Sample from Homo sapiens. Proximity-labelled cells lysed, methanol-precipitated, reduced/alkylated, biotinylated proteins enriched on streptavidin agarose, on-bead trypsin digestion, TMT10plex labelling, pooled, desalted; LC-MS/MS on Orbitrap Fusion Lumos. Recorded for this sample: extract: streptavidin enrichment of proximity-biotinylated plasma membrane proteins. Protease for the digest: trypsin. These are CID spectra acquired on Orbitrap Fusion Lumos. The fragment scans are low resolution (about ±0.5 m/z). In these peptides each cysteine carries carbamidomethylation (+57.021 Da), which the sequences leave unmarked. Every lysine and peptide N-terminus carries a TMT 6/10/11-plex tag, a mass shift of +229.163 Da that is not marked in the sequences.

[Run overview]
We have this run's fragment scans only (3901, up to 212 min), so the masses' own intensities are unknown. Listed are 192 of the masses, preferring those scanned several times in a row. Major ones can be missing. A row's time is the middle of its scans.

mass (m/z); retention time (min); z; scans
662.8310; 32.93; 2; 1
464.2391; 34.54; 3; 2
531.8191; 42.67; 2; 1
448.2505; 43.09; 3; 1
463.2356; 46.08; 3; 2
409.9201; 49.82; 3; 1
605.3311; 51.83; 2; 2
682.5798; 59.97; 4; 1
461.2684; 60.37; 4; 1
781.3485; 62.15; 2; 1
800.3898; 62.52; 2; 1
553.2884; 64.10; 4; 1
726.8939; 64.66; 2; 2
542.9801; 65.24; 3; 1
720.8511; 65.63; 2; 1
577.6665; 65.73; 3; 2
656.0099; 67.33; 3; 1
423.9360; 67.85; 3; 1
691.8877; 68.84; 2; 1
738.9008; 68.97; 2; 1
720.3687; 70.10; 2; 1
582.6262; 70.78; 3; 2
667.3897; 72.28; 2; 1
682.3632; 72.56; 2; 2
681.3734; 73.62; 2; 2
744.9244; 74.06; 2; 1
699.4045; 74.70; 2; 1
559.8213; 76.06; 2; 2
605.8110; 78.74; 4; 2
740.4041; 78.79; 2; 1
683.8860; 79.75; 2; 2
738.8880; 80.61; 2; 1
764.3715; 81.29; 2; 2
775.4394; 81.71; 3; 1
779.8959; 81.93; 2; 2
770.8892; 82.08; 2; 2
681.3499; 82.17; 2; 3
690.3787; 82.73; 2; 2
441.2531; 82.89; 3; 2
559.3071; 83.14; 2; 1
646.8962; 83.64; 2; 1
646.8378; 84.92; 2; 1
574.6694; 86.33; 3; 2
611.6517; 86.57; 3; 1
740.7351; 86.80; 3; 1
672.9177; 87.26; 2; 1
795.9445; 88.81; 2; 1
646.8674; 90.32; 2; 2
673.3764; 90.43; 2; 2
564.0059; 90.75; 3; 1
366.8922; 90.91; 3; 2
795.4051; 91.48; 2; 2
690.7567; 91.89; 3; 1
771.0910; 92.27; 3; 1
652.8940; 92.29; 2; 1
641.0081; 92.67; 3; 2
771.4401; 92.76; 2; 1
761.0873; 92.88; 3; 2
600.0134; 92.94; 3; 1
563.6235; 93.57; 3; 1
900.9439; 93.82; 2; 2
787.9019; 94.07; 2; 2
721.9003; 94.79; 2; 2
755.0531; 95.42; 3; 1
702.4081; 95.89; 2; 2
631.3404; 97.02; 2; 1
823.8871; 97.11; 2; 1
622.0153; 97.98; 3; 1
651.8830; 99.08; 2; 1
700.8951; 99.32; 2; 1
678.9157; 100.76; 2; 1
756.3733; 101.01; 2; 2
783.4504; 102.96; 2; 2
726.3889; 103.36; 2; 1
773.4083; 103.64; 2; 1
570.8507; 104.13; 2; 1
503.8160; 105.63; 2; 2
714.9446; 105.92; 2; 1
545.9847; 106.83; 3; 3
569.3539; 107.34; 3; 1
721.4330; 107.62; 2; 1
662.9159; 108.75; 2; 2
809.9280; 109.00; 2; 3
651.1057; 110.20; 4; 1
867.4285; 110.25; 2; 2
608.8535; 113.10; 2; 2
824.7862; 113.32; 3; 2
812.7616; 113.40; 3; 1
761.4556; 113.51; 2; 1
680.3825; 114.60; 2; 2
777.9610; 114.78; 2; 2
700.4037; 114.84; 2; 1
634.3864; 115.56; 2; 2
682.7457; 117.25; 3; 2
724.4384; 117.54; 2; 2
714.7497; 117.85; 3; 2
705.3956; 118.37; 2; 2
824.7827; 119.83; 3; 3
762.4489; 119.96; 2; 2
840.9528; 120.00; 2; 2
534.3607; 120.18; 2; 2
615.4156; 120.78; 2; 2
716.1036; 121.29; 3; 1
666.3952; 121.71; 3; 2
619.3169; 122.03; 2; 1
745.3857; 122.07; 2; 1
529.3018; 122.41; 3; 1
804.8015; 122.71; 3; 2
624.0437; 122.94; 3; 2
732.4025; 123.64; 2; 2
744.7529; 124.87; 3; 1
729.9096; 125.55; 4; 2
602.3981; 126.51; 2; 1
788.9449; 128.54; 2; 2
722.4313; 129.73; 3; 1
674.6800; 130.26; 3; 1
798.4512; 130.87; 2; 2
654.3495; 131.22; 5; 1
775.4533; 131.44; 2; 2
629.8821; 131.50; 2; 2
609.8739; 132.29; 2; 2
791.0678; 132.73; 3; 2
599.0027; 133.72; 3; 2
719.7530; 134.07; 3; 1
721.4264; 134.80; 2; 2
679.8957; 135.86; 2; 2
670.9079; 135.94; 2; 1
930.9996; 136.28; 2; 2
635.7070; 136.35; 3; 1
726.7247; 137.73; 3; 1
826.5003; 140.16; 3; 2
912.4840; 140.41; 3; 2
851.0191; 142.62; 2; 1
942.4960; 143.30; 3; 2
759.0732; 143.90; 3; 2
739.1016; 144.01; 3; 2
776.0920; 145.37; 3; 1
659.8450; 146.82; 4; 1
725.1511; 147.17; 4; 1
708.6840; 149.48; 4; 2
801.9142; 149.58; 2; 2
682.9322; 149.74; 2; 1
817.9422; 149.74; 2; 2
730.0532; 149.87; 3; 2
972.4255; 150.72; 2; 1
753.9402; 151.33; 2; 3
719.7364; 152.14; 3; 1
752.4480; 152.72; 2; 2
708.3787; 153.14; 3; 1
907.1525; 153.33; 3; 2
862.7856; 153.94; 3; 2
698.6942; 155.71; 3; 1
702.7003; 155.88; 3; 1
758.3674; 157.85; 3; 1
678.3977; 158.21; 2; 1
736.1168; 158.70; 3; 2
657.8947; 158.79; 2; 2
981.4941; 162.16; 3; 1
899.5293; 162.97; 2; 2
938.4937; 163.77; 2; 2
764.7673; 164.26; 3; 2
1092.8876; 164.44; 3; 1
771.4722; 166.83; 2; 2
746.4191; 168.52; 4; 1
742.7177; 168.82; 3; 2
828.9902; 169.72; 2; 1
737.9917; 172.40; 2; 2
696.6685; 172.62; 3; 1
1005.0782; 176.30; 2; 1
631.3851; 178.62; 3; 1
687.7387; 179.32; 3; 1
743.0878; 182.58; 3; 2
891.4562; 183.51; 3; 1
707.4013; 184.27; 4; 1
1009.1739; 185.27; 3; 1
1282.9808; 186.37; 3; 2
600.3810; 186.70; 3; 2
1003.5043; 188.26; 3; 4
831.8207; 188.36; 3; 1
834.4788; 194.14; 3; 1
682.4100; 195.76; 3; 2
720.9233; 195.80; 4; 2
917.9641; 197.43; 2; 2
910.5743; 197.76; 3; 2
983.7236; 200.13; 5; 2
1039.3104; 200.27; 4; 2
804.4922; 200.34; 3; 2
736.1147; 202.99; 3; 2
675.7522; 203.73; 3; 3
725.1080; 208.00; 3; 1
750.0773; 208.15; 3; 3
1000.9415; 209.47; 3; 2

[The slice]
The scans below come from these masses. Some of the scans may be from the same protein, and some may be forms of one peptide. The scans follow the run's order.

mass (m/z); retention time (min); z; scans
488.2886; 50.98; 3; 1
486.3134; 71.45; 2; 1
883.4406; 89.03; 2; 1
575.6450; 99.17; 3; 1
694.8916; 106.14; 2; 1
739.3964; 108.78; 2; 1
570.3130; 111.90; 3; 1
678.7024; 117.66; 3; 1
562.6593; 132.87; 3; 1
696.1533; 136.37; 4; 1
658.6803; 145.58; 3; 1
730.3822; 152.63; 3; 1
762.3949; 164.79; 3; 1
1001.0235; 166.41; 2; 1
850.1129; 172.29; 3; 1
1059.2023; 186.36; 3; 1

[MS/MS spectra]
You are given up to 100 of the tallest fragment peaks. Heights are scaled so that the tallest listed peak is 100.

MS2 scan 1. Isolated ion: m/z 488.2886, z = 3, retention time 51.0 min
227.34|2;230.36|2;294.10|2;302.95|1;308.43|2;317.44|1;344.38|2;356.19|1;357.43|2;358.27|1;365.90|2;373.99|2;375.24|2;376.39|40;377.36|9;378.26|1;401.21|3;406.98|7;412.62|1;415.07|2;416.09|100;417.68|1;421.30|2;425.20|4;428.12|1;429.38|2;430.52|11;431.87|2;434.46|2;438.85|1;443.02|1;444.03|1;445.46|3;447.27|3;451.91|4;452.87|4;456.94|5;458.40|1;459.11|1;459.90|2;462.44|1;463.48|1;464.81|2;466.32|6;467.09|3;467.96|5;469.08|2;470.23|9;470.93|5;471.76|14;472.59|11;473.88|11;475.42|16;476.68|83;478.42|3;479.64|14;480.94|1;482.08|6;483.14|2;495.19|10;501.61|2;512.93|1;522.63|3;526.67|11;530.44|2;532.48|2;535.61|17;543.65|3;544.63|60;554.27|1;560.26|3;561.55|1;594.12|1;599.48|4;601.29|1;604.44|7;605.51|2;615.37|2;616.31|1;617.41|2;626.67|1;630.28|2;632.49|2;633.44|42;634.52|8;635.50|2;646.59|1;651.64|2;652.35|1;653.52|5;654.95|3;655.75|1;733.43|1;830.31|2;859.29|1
What it could be:
- TDASILQEK (good)
Peak assignments: 416.09 [b6^2]; 544.63 [b8^2]; 633.44 [y3]; 376.39 [y1]; 535.61 [b8-H2O^2]; 479.64 [b7^2]; 430.52 [y5^2]; 473.88 [y6^2]; 377.36 [y1+i]; 634.52 [y3+i]; 604.44 [b4]; 373.99 [y4^2]; 605.51 [b4+i]

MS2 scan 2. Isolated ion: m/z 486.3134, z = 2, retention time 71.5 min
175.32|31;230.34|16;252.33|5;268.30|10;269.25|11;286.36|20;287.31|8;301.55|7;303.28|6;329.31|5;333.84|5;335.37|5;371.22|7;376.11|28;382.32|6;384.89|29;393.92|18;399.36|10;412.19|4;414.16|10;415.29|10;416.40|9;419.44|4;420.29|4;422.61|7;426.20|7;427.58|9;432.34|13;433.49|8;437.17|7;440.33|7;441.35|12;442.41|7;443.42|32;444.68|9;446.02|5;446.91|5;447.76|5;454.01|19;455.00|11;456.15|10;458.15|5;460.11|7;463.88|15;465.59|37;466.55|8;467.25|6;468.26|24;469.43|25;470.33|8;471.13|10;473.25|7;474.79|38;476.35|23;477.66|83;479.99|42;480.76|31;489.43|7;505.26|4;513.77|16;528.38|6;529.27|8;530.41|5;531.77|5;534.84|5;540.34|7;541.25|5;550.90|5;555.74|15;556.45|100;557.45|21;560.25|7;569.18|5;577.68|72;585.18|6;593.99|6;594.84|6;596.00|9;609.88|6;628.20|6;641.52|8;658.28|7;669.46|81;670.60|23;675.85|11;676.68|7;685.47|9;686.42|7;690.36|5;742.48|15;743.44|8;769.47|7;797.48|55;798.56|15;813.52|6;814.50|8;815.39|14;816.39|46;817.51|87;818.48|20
What it could be:
- GGVLIQR (firm)
Peak assignments: 556.45 [b4]; 477.66 [parent-H2O^2]; 669.46 [b5]; 797.48 [b6]; 443.42 [b3]; 175.32 [y1]; 670.60 [b5+i]; 557.45 [b4+i]; 798.56 [b6+i]; 685.47 [y6]; 529.27 [y4]; 303.28 [y2]

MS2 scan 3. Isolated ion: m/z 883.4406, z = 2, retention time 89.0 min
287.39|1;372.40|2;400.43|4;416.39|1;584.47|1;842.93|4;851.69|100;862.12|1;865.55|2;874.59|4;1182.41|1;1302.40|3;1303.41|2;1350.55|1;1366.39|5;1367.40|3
What it could be:
- GLPSPYNM(ox)SSAPGSR (good)
Peak assignments: 400.43 [b2]; 874.59 [parent-H2O^2]; 372.40 [a2]; 584.47 [b4]; 416.39 [y4]

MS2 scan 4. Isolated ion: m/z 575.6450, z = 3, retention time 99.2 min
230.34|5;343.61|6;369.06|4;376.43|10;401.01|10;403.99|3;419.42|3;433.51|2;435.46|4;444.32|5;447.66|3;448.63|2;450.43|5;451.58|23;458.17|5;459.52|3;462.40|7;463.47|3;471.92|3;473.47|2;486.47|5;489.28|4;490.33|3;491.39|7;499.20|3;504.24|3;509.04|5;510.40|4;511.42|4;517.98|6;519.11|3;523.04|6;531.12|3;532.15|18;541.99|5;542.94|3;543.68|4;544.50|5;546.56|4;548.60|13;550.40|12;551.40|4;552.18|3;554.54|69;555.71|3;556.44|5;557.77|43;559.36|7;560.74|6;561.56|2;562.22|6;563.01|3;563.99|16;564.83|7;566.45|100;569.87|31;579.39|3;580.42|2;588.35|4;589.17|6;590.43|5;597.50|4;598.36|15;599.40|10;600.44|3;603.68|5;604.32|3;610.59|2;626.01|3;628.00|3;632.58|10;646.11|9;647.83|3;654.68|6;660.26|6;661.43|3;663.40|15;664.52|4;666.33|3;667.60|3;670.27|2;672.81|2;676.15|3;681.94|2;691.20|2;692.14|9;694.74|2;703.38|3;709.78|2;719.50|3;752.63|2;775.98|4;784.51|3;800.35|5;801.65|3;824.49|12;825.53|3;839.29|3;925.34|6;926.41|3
What it could be:
- LPASPETHLDM(ox)LR (firm)
Peak assignments: 569.87 [parent-H2O^3]; 451.58 [y7^2]; 532.15 [b8^2 or y4-H2O]; 598.36 [b4]; 663.40 [y5]; 550.40 [y4]; 824.49 [b6]; 401.01 [y6^2]; 692.14 [y12^2]; 646.11 [b10^2]; 800.35 [y6]; 664.52 [y5+i]; 511.42 [b3]; 551.40 [y4+i]; 825.53 [b6+i]

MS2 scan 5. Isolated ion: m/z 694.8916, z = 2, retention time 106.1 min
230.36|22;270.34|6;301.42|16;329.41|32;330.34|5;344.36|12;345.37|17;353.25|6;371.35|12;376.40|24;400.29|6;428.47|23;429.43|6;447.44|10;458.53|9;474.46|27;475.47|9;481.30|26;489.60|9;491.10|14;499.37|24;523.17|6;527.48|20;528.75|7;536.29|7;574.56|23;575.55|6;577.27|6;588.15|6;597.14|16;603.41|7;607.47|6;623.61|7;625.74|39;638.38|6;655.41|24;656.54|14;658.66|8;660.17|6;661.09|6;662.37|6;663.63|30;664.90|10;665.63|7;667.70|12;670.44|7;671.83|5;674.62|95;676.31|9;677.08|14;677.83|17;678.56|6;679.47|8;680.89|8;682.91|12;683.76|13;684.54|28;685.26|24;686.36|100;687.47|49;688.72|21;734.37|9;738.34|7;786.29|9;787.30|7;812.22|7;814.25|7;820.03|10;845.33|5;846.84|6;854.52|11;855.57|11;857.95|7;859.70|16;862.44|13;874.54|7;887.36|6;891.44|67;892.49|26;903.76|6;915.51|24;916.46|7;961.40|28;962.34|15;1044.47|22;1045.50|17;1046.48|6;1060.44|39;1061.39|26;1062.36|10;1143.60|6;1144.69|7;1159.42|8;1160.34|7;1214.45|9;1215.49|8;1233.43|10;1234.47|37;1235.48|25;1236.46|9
What it could be:
- VVVQMEEVAR (firm)
Peak assignments: 686.36 [parent-H2O^2]; 1060.44 [y9]; 329.41 [b1]; 961.40 [y8]; 474.46 [y4]; 481.30 [y8^2]; 1061.39 [y9+i]; 655.41 [b4]; 915.51 [b6]; 499.37 [a3]; 428.47 [b2]; 1044.47 [b7]; 527.48 [b3]; 345.37 [y3]; 1045.50 [b7+i]; 962.34 [y8+i]; 656.54 [b4+i]; 862.44 [y7]; 786.29 [b5]; 475.47 [y4+i]; 734.37 [y6]; 603.41 [y5]; 916.46 [b6+i]; 1143.60 [b8]; 429.43 [b2+i]; 638.38 [b4-NH3]; 400.29 [a2]; 845.33 [y7-NH3]

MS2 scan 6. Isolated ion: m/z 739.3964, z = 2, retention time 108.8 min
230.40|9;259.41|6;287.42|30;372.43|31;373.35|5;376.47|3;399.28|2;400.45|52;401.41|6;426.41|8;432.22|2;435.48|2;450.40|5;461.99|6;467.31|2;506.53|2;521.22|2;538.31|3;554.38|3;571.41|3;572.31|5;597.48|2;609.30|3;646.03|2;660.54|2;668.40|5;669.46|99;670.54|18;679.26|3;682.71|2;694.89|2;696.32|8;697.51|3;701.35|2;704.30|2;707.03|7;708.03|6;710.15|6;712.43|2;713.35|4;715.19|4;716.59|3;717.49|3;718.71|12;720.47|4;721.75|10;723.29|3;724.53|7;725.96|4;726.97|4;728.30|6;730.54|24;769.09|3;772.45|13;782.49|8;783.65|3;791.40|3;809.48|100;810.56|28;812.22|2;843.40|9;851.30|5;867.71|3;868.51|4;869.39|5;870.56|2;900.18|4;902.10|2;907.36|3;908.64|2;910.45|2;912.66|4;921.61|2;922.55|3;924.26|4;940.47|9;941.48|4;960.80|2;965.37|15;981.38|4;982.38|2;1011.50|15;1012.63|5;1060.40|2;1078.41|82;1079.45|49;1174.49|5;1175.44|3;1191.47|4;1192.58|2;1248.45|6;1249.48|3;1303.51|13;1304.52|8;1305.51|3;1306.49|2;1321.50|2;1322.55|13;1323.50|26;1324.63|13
What it could be:
- GLPGDISAAYER (firm)
Peak assignments: 809.48 [y7]; 669.46 [b5]; 1078.41 [y10]; 400.45 [b2]; 1079.45 [y10+i]; 372.43 [a2]; 287.42 [b1]; 810.56 [y7+i]; 730.54 [parent-H2O^2]; 670.54 [b5+i]; 1011.50 [b9]; 1303.51 [b11]; 940.47 [b8]; 1304.52 [b11+i]; 782.49 [b6]; 696.32 [y6]; 401.41 [b2+i]; 869.39 [b7]; 1012.63 [b9+i]; 981.38 [y9]; 941.48 [b8+i]; 554.38 [b4]; 609.30 [y5]; 538.31 [y4]; 791.40 [y7-H2O]; 922.55 [b8-H2O]; 783.65 [b6+i]; 697.51 [y6+i]; 467.31 [y3]; 521.22 [y4-NH3]; 982.38 [y9+i]; 870.56 [b7+i]

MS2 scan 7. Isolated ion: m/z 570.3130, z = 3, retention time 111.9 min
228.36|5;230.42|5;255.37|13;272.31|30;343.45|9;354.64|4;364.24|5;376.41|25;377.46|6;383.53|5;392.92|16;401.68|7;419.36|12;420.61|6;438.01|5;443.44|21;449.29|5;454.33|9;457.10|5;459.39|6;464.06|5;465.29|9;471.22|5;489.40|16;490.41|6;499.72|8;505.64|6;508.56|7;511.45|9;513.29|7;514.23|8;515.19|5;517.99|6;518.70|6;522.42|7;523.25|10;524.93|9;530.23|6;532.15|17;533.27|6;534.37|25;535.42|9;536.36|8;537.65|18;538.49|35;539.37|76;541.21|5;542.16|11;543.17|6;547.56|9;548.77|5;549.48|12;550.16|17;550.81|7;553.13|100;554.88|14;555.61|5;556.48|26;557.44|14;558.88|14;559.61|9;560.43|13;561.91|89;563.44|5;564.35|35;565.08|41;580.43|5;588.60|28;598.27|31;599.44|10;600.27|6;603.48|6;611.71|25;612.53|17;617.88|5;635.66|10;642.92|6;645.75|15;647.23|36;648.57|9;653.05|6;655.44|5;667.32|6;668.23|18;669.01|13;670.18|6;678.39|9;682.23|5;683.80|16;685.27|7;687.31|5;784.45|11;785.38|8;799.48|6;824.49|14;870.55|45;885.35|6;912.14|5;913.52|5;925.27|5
Relative to scan 4, the neutral mass is about 16.00 Da lighter. Recurring here: that scan's b3, b4, b6 and b10^2. Shifted by that mass, divided by the ion's charge: scan 4's y4 to 534.37, y5 to 647.23, y6 to 784.45, y6^2 to 392.92, y7^2 to 443.44.
What it could be:
- LPASPETHLDMLR (firm)
Peak assignments: 647.23 [y5]; 564.35 [parent-H2O^3]; 598.27 [b4]; 588.60 [b9^2]; 556.48 [y9^2]; 534.37 [y4]; 443.44 [y7^2]; 683.80 [y12^2]; 392.92 [y6^2]; 645.75 [b10^2]; 824.49 [b6]; 419.36 [y3]; 784.45 [y6]; 599.44 [b4+i]; 635.66 [y11^2]; 511.45 [b3]; 535.42 [y4+i]; 454.33 [b7-H2O^2]; 885.35 [y7]

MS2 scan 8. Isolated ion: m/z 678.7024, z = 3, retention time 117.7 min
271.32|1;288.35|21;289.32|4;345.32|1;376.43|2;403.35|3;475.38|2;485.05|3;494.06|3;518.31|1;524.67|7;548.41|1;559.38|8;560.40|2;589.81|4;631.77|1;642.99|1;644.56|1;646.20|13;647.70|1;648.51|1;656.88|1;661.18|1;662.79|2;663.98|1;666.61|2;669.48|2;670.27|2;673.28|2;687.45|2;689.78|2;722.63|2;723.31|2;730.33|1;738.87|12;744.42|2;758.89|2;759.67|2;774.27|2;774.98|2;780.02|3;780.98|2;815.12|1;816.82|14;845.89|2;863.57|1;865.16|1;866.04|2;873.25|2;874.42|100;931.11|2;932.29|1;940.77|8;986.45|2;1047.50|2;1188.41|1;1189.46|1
What it could be:
- DVDNFKLPEDDLR (firm)
Peak assignments: 874.42 [b11^2]; 288.35 [y2]; 816.82 [b10^2]; 646.20 [b7^2]; 738.87 [y10^2]; 559.38 [b3]; 589.81 [b6^2]; 403.35 [y3]; 744.42 [y6]; 758.89 [b9^2]; 845.89 [y12^2]; 560.40 [b3+i]

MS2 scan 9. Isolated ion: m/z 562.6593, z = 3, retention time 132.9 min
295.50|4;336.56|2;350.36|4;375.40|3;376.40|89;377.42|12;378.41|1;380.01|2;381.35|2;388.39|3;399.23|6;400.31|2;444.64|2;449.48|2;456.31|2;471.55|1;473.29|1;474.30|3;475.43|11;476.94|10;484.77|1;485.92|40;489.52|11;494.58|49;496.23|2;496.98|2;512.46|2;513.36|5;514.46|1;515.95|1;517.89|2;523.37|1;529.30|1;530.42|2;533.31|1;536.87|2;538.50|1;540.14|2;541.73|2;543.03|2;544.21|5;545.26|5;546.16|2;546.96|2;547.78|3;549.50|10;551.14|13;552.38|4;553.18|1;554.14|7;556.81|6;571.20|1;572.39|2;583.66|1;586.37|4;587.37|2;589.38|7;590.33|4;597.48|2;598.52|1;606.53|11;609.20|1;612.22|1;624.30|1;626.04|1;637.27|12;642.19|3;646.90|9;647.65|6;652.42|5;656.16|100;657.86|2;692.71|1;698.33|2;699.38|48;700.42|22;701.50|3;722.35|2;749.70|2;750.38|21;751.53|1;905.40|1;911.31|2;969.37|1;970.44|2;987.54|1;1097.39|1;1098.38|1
What it could be:
- GIWIPDGENVK (firm)
Peak assignments: 656.16 [b10^2]; 376.40 [y1]; 494.58 [y7^2]; 699.38 [b4]; 551.14 [y8^2]; 377.42 [y1+i]; 606.53 [b9^2]; 475.43 [y2]; 549.50 [b8^2]; 646.90 [b10-H2O^2]; 589.38 [y3]; 556.81 [parent-H2O^3]; 586.37 [b3]; 590.33 [y3+i]; 388.39 [y5^2]; 587.37 [b3+i]

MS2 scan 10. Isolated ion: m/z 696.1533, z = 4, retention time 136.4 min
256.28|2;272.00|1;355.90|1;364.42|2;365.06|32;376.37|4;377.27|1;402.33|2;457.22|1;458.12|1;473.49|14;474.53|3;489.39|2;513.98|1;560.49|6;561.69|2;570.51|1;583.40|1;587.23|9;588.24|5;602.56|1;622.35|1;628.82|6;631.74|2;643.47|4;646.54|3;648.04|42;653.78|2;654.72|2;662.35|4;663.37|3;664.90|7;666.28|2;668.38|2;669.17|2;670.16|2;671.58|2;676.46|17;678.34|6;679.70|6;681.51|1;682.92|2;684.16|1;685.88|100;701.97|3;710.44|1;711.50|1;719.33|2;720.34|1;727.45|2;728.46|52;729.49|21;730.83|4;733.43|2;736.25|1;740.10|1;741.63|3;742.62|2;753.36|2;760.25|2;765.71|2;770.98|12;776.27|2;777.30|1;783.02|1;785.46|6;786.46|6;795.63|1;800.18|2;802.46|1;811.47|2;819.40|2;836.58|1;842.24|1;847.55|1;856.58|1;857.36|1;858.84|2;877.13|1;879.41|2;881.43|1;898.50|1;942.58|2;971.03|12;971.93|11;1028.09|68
What it could be:
- GDPGYPKPISVWQGIPASPK (firm)
Peak assignments: 728.46 [y5]; 365.06 [y5^2]; 729.49 [y5+i]; 473.49 [y2]; 971.03 [b14^2]; 587.23 [b7^2]; 785.46 [b11^2]; 560.49 [y3]; 376.37 [y1]; 474.53 [y2+i]; 942.58 [b13^2]; 719.33 [b5]; 377.27 [y1+i]; 720.34 [b5+i]

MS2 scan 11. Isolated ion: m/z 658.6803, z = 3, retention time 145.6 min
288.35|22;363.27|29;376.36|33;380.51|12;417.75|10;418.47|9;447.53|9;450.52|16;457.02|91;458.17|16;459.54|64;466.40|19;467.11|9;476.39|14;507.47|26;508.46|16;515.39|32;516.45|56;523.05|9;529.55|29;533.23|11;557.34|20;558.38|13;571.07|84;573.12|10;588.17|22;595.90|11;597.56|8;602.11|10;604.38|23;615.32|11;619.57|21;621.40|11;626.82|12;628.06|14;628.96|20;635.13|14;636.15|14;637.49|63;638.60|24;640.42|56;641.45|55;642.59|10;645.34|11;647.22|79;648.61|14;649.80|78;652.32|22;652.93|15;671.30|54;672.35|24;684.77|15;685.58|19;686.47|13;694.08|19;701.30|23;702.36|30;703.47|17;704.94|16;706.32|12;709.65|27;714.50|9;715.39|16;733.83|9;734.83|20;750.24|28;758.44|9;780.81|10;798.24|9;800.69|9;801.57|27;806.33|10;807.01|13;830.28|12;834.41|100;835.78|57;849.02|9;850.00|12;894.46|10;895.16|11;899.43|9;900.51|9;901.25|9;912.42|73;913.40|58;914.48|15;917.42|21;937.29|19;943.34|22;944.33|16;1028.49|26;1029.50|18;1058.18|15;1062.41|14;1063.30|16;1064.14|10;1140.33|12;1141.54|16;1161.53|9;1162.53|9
What it could be:
- VLDNYPMPIGHFWR (firm)
Peak assignments: 834.41 [b5]; 457.02 [y7^2]; 571.07 [y9^2]; 912.42 [y7]; 671.30 [b4]; 702.36 [y5]; 709.65 [y11^2]; 672.35 [b4+i]; 652.32 [y10^2]; 557.34 [b3]; 703.47 [y5+i]; 1062.41 [b7]; 645.34 [y4]; 733.83 [b11^2]

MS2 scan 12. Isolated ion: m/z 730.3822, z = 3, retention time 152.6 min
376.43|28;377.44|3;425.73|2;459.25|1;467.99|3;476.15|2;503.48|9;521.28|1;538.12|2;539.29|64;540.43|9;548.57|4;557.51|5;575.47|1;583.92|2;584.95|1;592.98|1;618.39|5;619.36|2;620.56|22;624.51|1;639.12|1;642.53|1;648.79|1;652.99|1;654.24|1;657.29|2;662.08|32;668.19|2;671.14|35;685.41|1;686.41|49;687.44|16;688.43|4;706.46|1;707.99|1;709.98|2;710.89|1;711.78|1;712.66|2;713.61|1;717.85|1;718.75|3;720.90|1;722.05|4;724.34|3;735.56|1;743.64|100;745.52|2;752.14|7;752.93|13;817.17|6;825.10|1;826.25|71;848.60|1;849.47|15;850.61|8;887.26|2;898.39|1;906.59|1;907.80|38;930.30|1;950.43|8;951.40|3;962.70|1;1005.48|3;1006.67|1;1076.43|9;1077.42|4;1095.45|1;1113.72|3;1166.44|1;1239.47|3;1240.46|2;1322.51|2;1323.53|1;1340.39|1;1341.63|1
What it could be:
- GAFLSNDAAYTYFYK (firm)
Peak assignments: 826.25 [b13^2]; 539.29 [y2]; 686.41 [y3]; 907.80 [b14^2]; 671.14 [b11^2]; 662.08 [b11-H2O^2]; 376.43 [y1]; 620.56 [b10^2]; 849.47 [y4]; 540.43 [y2+i]; 503.48 [b8^2]; 1076.43 [b9]; 950.43 [y5]; 850.61 [y4+i]; 618.39 [b4]; 557.51 [y6^2]; 1077.42 [b9+i]; 1113.72 [y6]; 377.44 [y1+i]; 1005.48 [b8]; 951.40 [y5+i]; 724.34 [parent-H2O^3]; 467.99 [b7^2]; 583.92 [y7-H2O^2]; 619.36 [b4+i]; 1006.67 [b8+i]

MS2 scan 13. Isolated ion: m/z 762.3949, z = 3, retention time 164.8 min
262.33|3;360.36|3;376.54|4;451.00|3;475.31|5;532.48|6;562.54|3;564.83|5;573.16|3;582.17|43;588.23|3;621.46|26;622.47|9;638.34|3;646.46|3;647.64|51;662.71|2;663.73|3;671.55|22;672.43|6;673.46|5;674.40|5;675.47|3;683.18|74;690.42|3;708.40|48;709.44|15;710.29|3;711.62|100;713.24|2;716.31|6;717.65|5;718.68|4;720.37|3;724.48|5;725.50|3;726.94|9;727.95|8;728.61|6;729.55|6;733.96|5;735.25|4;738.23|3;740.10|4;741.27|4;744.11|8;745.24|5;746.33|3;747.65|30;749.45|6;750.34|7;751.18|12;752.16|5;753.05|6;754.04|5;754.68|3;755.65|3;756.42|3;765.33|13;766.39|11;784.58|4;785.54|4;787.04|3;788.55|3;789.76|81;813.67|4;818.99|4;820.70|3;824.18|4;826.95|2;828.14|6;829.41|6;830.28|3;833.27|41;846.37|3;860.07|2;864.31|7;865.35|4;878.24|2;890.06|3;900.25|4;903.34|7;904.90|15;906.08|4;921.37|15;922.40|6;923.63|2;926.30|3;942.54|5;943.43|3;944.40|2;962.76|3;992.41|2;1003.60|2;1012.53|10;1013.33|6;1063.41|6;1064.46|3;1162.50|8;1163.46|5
What it could be:
- EILDEAYVMAGVGSPYVSR (firm)
Peak assignments: 711.62 [b11^2]; 789.76 [b13^2]; 683.18 [b10^2]; 647.64 [b9^2]; 708.40 [y6]; 833.27 [b14^2]; 621.46 [y5]; 709.44 [y6+i]; 921.37 [y9]; 765.33 [y7]; 1012.53 [b17^2]; 622.47 [y5+i]; 1162.50 [b8]; 864.31 [y8]; 1063.41 [b7]; 922.40 [y9+i]; 829.41 [b5]; 1163.46 [b8+i]; 865.35 [y8+i]; 830.28 [b5+i]; 1064.46 [b7+i]; 992.41 [y10]

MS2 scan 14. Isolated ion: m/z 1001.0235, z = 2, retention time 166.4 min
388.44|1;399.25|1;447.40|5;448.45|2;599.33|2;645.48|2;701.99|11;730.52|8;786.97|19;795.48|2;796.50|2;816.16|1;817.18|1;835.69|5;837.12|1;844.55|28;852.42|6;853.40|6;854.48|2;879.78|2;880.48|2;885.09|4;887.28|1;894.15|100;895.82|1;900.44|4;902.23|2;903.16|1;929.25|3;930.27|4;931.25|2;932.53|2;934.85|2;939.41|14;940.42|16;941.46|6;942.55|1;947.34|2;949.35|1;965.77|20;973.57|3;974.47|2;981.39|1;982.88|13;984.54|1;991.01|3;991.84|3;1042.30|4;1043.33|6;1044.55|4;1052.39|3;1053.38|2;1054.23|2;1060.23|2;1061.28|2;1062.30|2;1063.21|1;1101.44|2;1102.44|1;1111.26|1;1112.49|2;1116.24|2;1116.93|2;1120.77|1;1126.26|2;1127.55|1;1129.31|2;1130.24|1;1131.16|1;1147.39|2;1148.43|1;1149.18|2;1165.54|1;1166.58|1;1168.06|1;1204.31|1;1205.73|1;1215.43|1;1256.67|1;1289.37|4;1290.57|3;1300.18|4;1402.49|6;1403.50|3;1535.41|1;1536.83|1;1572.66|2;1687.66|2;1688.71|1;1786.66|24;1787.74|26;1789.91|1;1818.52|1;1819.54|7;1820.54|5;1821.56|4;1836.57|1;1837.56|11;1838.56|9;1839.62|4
What it could be:
- GTPTAENPEYLGLDVPV (good)
Peak assignments: 1787.74 [b15+i]; 1786.66 [b15]; 1402.49 [b11]; 1289.37 [b10]; 900.44 [b7]; 1403.50 [b11+i]; 991.84 [parent-H2O^2]; 599.33 [y6]; 1126.26 [b9]

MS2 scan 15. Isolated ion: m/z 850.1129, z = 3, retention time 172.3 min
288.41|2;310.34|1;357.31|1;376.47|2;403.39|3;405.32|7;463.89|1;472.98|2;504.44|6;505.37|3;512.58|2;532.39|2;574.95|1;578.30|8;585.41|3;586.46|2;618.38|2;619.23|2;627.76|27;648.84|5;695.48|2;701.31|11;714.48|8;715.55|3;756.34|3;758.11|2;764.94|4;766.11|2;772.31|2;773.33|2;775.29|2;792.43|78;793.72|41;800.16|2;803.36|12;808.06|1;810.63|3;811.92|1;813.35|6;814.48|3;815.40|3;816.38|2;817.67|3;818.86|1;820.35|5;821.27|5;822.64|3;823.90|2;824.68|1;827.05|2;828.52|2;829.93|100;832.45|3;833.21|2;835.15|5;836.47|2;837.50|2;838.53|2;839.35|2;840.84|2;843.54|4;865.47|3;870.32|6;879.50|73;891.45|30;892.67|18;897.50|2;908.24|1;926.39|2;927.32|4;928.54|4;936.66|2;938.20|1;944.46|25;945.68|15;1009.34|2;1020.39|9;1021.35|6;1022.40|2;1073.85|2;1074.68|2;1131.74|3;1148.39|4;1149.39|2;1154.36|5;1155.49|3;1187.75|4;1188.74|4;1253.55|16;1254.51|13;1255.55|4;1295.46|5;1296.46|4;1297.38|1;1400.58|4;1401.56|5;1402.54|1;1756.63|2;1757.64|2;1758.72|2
What it could be:
- VWEQATPLVFQEVPYEDIR (firm)
Peak assignments: 829.93 [b12^2]; 792.43 [y6]; 891.45 [y7]; 627.76 [b9^2]; 944.46 [b6]; 1253.55 [b9]; 1254.51 [b9+i]; 803.36 [y13^2]; 701.31 [b10^2]; 1020.39 [y8]; 1021.35 [y8+i]; 1295.46 [y10]; 843.54 [b5]; 1400.58 [b10]; 1187.75 [b18^2]; 1148.39 [y9]; 1296.46 [y10+i]; 764.94 [b11^2]; 403.39 [y3]; 1149.39 [y9+i]; 618.38 [b9-H2O^2]; 772.31 [b4]

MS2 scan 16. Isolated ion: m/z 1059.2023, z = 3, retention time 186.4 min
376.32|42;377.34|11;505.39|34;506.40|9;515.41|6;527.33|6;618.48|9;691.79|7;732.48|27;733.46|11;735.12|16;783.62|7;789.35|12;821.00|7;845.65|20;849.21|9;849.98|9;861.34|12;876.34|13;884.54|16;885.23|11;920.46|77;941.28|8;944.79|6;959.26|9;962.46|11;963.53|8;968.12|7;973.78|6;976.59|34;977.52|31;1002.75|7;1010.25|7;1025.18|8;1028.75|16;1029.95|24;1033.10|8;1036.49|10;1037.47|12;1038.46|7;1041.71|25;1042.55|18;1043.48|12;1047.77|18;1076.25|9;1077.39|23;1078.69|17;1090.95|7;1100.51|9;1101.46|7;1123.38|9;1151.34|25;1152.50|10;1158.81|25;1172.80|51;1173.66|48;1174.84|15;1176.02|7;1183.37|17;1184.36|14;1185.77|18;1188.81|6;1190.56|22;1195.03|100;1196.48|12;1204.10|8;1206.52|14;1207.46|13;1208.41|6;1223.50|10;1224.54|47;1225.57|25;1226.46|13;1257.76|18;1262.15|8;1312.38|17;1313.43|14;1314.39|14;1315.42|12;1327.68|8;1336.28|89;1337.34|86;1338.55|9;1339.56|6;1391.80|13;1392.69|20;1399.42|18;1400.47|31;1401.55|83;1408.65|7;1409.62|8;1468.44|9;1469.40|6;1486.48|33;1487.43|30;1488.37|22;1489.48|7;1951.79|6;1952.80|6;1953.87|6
What it could be:
- SSSFSDTLEESSPIAAIFDTENLEK (firm)
Peak assignments: 1336.28 [b23^2]; 1224.54 [y8]; 376.32 [y1]; 505.39 [y2]; 976.59 [b17^2]; 1486.48 [b12]; 1400.47 [b24^2]; 1487.43 [b12+i]; 732.48 [y4]; 1225.57 [y8+i]; 1077.39 [y7]; 845.65 [y13^2]; 1399.42 [b11]; 1312.38 [b10]; 1183.37 [b9]; 884.54 [b15^2]; 1206.52 [y8-H2O]; 1313.43 [b10+i]; 1184.36 [b9+i]; 1207.46 [y8-H2O+i]; 861.34 [y5]; 733.46 [y4+i]; 962.46 [y6]; 377.34 [y1+i]; 1036.49 [b8-H2O]; 506.40 [y2+i]; 618.48 [y3]; 849.21 [b14^2]; 963.53 [y6+i]; 941.28 [b7]; 1409.62 [y10+i]; 1408.65 [y10]; 1952.80 [b17+i]; 1951.79 [b17]

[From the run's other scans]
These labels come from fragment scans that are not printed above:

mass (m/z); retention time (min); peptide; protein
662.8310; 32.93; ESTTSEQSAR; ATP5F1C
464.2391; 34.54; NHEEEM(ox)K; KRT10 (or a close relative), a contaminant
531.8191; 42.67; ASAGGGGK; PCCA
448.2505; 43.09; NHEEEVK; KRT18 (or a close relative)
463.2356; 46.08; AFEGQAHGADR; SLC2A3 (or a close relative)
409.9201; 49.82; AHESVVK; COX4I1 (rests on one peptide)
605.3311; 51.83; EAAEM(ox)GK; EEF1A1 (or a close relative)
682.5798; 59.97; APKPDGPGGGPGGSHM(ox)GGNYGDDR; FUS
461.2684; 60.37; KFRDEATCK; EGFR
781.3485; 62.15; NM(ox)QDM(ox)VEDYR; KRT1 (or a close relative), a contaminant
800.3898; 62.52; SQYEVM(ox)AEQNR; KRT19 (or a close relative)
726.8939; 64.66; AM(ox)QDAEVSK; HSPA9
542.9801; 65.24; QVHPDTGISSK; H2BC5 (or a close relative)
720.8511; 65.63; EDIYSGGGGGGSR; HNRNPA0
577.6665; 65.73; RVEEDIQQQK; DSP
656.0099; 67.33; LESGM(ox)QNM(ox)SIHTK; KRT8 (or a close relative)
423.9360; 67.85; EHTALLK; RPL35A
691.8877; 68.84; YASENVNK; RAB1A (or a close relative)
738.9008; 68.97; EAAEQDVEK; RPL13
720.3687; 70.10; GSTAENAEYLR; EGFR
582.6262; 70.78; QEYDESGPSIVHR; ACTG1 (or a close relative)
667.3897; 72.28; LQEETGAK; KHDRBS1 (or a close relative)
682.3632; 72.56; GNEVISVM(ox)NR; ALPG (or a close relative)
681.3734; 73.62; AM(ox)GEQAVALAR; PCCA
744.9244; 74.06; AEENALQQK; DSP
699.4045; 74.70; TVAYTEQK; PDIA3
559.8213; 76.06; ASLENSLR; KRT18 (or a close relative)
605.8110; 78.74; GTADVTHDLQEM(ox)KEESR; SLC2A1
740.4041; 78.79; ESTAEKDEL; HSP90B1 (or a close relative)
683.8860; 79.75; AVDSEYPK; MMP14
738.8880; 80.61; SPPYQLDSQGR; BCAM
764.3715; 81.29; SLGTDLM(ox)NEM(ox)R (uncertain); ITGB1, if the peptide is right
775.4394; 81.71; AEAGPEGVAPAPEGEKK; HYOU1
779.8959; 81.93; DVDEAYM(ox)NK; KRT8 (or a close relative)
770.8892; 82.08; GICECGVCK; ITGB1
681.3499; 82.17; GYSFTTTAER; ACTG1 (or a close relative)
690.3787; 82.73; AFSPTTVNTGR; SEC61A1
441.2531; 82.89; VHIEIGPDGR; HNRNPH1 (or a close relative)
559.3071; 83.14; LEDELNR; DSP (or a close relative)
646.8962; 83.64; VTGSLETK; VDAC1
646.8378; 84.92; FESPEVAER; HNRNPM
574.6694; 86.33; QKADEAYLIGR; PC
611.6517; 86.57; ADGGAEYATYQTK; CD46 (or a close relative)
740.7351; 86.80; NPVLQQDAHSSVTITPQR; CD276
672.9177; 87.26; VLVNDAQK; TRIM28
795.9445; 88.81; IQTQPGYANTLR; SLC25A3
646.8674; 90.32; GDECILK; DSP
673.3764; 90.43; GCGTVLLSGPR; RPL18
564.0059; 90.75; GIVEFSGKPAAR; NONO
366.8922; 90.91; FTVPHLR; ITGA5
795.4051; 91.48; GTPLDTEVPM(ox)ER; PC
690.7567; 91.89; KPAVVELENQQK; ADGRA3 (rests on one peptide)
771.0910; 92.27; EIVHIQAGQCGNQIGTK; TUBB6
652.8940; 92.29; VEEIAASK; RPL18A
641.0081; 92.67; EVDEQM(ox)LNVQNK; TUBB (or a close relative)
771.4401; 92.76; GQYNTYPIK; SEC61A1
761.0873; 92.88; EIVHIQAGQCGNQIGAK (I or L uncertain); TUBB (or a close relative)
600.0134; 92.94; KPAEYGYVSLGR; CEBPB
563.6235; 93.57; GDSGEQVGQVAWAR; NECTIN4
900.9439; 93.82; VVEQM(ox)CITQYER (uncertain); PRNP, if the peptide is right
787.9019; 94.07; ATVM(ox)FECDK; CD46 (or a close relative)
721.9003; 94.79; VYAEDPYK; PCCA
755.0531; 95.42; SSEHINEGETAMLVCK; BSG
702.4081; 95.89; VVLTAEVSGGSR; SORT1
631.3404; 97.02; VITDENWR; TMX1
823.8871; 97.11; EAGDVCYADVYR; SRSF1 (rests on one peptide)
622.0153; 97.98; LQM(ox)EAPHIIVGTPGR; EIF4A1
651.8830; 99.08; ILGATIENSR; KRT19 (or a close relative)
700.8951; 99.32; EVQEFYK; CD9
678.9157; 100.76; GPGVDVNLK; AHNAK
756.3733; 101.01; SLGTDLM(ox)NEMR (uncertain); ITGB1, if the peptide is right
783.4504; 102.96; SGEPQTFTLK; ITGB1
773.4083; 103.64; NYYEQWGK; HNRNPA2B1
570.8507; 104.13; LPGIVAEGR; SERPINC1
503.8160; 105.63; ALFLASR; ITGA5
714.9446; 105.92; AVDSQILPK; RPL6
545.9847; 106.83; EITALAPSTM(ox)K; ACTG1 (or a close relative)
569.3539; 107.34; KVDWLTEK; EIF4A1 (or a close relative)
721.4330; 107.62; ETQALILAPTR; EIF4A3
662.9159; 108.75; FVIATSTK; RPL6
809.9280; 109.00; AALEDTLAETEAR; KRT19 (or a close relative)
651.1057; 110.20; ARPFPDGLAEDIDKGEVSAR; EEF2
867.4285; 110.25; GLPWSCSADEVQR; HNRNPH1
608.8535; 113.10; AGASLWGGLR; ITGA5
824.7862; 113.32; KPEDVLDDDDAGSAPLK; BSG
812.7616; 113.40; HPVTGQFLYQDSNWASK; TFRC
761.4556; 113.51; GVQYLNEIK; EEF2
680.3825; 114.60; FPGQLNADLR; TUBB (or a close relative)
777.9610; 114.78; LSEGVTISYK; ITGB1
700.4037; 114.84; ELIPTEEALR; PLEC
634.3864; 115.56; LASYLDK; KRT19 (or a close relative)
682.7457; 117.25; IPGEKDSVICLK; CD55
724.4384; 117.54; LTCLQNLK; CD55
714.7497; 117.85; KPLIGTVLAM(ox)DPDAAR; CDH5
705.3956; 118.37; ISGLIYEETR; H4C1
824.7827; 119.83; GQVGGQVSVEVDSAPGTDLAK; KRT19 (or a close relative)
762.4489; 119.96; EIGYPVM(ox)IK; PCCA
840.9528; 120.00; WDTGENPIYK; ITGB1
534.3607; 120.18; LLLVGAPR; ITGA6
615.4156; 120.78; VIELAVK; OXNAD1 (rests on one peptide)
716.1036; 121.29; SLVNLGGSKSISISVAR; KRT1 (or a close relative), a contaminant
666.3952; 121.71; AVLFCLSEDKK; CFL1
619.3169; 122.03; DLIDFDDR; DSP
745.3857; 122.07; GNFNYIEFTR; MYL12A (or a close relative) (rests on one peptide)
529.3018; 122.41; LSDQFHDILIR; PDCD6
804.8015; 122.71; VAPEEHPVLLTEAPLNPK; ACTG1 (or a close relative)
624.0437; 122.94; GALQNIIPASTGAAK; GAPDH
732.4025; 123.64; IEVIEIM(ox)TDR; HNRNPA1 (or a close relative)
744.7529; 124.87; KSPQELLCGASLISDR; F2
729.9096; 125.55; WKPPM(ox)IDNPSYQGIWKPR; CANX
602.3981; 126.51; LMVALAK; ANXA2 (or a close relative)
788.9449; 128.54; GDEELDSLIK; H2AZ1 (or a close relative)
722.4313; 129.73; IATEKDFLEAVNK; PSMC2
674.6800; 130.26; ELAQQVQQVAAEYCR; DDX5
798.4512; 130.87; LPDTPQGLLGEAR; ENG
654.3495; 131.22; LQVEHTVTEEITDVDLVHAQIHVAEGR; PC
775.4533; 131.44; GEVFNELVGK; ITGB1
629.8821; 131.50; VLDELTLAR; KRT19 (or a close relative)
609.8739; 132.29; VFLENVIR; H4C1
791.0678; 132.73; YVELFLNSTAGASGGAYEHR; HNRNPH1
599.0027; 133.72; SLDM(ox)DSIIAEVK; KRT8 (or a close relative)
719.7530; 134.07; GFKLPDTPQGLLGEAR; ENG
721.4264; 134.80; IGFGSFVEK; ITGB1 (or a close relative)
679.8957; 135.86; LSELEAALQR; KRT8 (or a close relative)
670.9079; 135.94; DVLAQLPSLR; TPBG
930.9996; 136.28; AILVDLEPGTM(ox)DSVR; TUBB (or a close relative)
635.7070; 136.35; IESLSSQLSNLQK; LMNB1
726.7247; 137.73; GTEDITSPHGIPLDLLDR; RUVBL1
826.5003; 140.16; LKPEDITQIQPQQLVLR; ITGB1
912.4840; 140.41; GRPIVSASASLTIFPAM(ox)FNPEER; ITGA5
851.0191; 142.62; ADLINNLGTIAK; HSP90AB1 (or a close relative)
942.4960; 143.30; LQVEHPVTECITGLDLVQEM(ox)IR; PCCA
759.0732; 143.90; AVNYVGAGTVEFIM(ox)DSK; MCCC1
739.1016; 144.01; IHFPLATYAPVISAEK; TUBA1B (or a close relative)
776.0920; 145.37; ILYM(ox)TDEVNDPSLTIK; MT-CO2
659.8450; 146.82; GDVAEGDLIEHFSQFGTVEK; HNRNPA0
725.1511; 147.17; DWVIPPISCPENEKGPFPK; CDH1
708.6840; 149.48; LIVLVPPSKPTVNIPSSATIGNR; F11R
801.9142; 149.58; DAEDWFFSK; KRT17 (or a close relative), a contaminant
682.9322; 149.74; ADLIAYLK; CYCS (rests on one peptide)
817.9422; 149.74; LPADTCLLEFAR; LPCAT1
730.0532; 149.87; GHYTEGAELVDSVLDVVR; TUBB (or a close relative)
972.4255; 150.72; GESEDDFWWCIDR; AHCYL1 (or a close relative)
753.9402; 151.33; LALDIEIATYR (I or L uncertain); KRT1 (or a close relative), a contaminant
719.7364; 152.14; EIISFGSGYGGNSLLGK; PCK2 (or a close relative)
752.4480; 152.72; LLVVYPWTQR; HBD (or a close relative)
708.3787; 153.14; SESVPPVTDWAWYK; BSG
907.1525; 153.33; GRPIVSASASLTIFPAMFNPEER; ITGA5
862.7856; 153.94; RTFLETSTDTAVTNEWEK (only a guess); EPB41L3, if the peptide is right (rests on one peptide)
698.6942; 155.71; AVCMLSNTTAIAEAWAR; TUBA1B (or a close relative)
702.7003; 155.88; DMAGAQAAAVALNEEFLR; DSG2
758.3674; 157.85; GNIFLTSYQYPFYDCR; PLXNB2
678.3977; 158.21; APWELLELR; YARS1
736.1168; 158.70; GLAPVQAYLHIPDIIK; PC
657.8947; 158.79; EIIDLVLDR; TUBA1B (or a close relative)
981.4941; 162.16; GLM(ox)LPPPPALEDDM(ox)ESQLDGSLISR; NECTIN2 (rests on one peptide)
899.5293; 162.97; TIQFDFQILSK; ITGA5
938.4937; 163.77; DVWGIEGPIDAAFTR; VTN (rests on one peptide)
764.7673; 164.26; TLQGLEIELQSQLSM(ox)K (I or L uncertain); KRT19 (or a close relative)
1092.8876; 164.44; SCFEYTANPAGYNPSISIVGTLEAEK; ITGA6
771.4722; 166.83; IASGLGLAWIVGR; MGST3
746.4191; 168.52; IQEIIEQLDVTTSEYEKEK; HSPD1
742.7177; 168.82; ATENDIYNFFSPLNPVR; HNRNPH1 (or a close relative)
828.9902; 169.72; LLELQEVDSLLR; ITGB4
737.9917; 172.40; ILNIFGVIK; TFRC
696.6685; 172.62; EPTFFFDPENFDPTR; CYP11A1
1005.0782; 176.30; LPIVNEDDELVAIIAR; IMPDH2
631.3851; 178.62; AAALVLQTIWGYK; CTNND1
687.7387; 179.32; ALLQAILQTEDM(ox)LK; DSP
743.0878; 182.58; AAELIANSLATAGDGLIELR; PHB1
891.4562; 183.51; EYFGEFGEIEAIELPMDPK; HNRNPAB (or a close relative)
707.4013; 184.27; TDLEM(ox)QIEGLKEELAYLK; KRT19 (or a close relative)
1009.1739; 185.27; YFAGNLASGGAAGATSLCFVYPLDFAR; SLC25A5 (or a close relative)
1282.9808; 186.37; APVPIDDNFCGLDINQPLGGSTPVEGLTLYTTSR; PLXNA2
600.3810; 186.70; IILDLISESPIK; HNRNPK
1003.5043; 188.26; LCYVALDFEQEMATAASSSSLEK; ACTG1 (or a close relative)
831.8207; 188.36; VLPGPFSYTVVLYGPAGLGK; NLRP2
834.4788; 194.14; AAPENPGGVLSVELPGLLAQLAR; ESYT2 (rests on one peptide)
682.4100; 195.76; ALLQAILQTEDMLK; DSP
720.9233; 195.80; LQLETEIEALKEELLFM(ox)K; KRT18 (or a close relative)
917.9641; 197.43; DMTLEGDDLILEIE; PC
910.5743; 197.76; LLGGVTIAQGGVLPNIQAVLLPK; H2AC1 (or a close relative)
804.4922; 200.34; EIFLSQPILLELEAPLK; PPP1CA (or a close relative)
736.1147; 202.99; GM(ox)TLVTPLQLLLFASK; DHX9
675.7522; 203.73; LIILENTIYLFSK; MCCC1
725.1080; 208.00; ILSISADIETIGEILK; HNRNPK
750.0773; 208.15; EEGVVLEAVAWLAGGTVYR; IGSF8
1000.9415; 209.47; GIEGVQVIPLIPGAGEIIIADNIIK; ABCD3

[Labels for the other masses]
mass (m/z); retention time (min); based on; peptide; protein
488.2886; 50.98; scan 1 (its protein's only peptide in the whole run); TDASILQEK; DMD (rests on one peptide)
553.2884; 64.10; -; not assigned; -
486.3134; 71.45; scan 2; GGVLIQR; ERBB2
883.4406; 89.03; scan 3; GLPSPYNM(ox)SSAPGSR; DSP
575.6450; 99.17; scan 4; LPASPETHLDM(ox)LR; ERBB2
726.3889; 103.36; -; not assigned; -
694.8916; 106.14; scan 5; VVVQMEEVAR; MMP15
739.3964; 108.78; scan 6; GLPGDISAAYER; MMP15
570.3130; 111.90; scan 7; LPASPETHLDMLR; ERBB2
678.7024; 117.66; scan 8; DVDNFKLPEDDLR; MMP15
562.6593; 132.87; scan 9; GIWIPDGENVK; ERBB2
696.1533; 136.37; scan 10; GDPGYPKPISVWQGIPASPK; MMP15
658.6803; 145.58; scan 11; VLDNYPMPIGHFWR; MMP15
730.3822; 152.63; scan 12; GAFLSNDAAYTYFYK; MMP15
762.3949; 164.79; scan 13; EILDEAYVMAGVGSPYVSR; ERBB2
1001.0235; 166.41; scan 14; GTPTAENPEYLGLDVPV; ERBB2
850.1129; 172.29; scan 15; VWEQATPLVFQEVPYEDIR; MMP15
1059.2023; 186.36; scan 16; SSSFSDTLEESSPIAAIFDTENLEK; DSP
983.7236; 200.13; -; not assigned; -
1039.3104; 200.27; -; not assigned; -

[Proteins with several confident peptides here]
- Scans 2, 4, 7, 9, 13 and 14: 5 peptides of Receptor tyrosine-protein kinase erbB-2 (ERBB2, P04626). These scans cover residues 35-47, 151-157, 737-747, 766-784 and 1239-1255 of its 1255 residues.
- Scans 3 and 16: 2 peptides of Desmoplakin (DSP, P15924). These scans cover residues 2606-2630 and 2812-2826 of its 2871 residues.
- Scans 5, 6, 8, 10, 11, 12 and 15: 7 peptides of Matrix metalloproteinase-15 (MMP15, P51511). These scans cover residues 170-188, 285-297, 400-425, 496-530 and 613-622 of its 669 residues.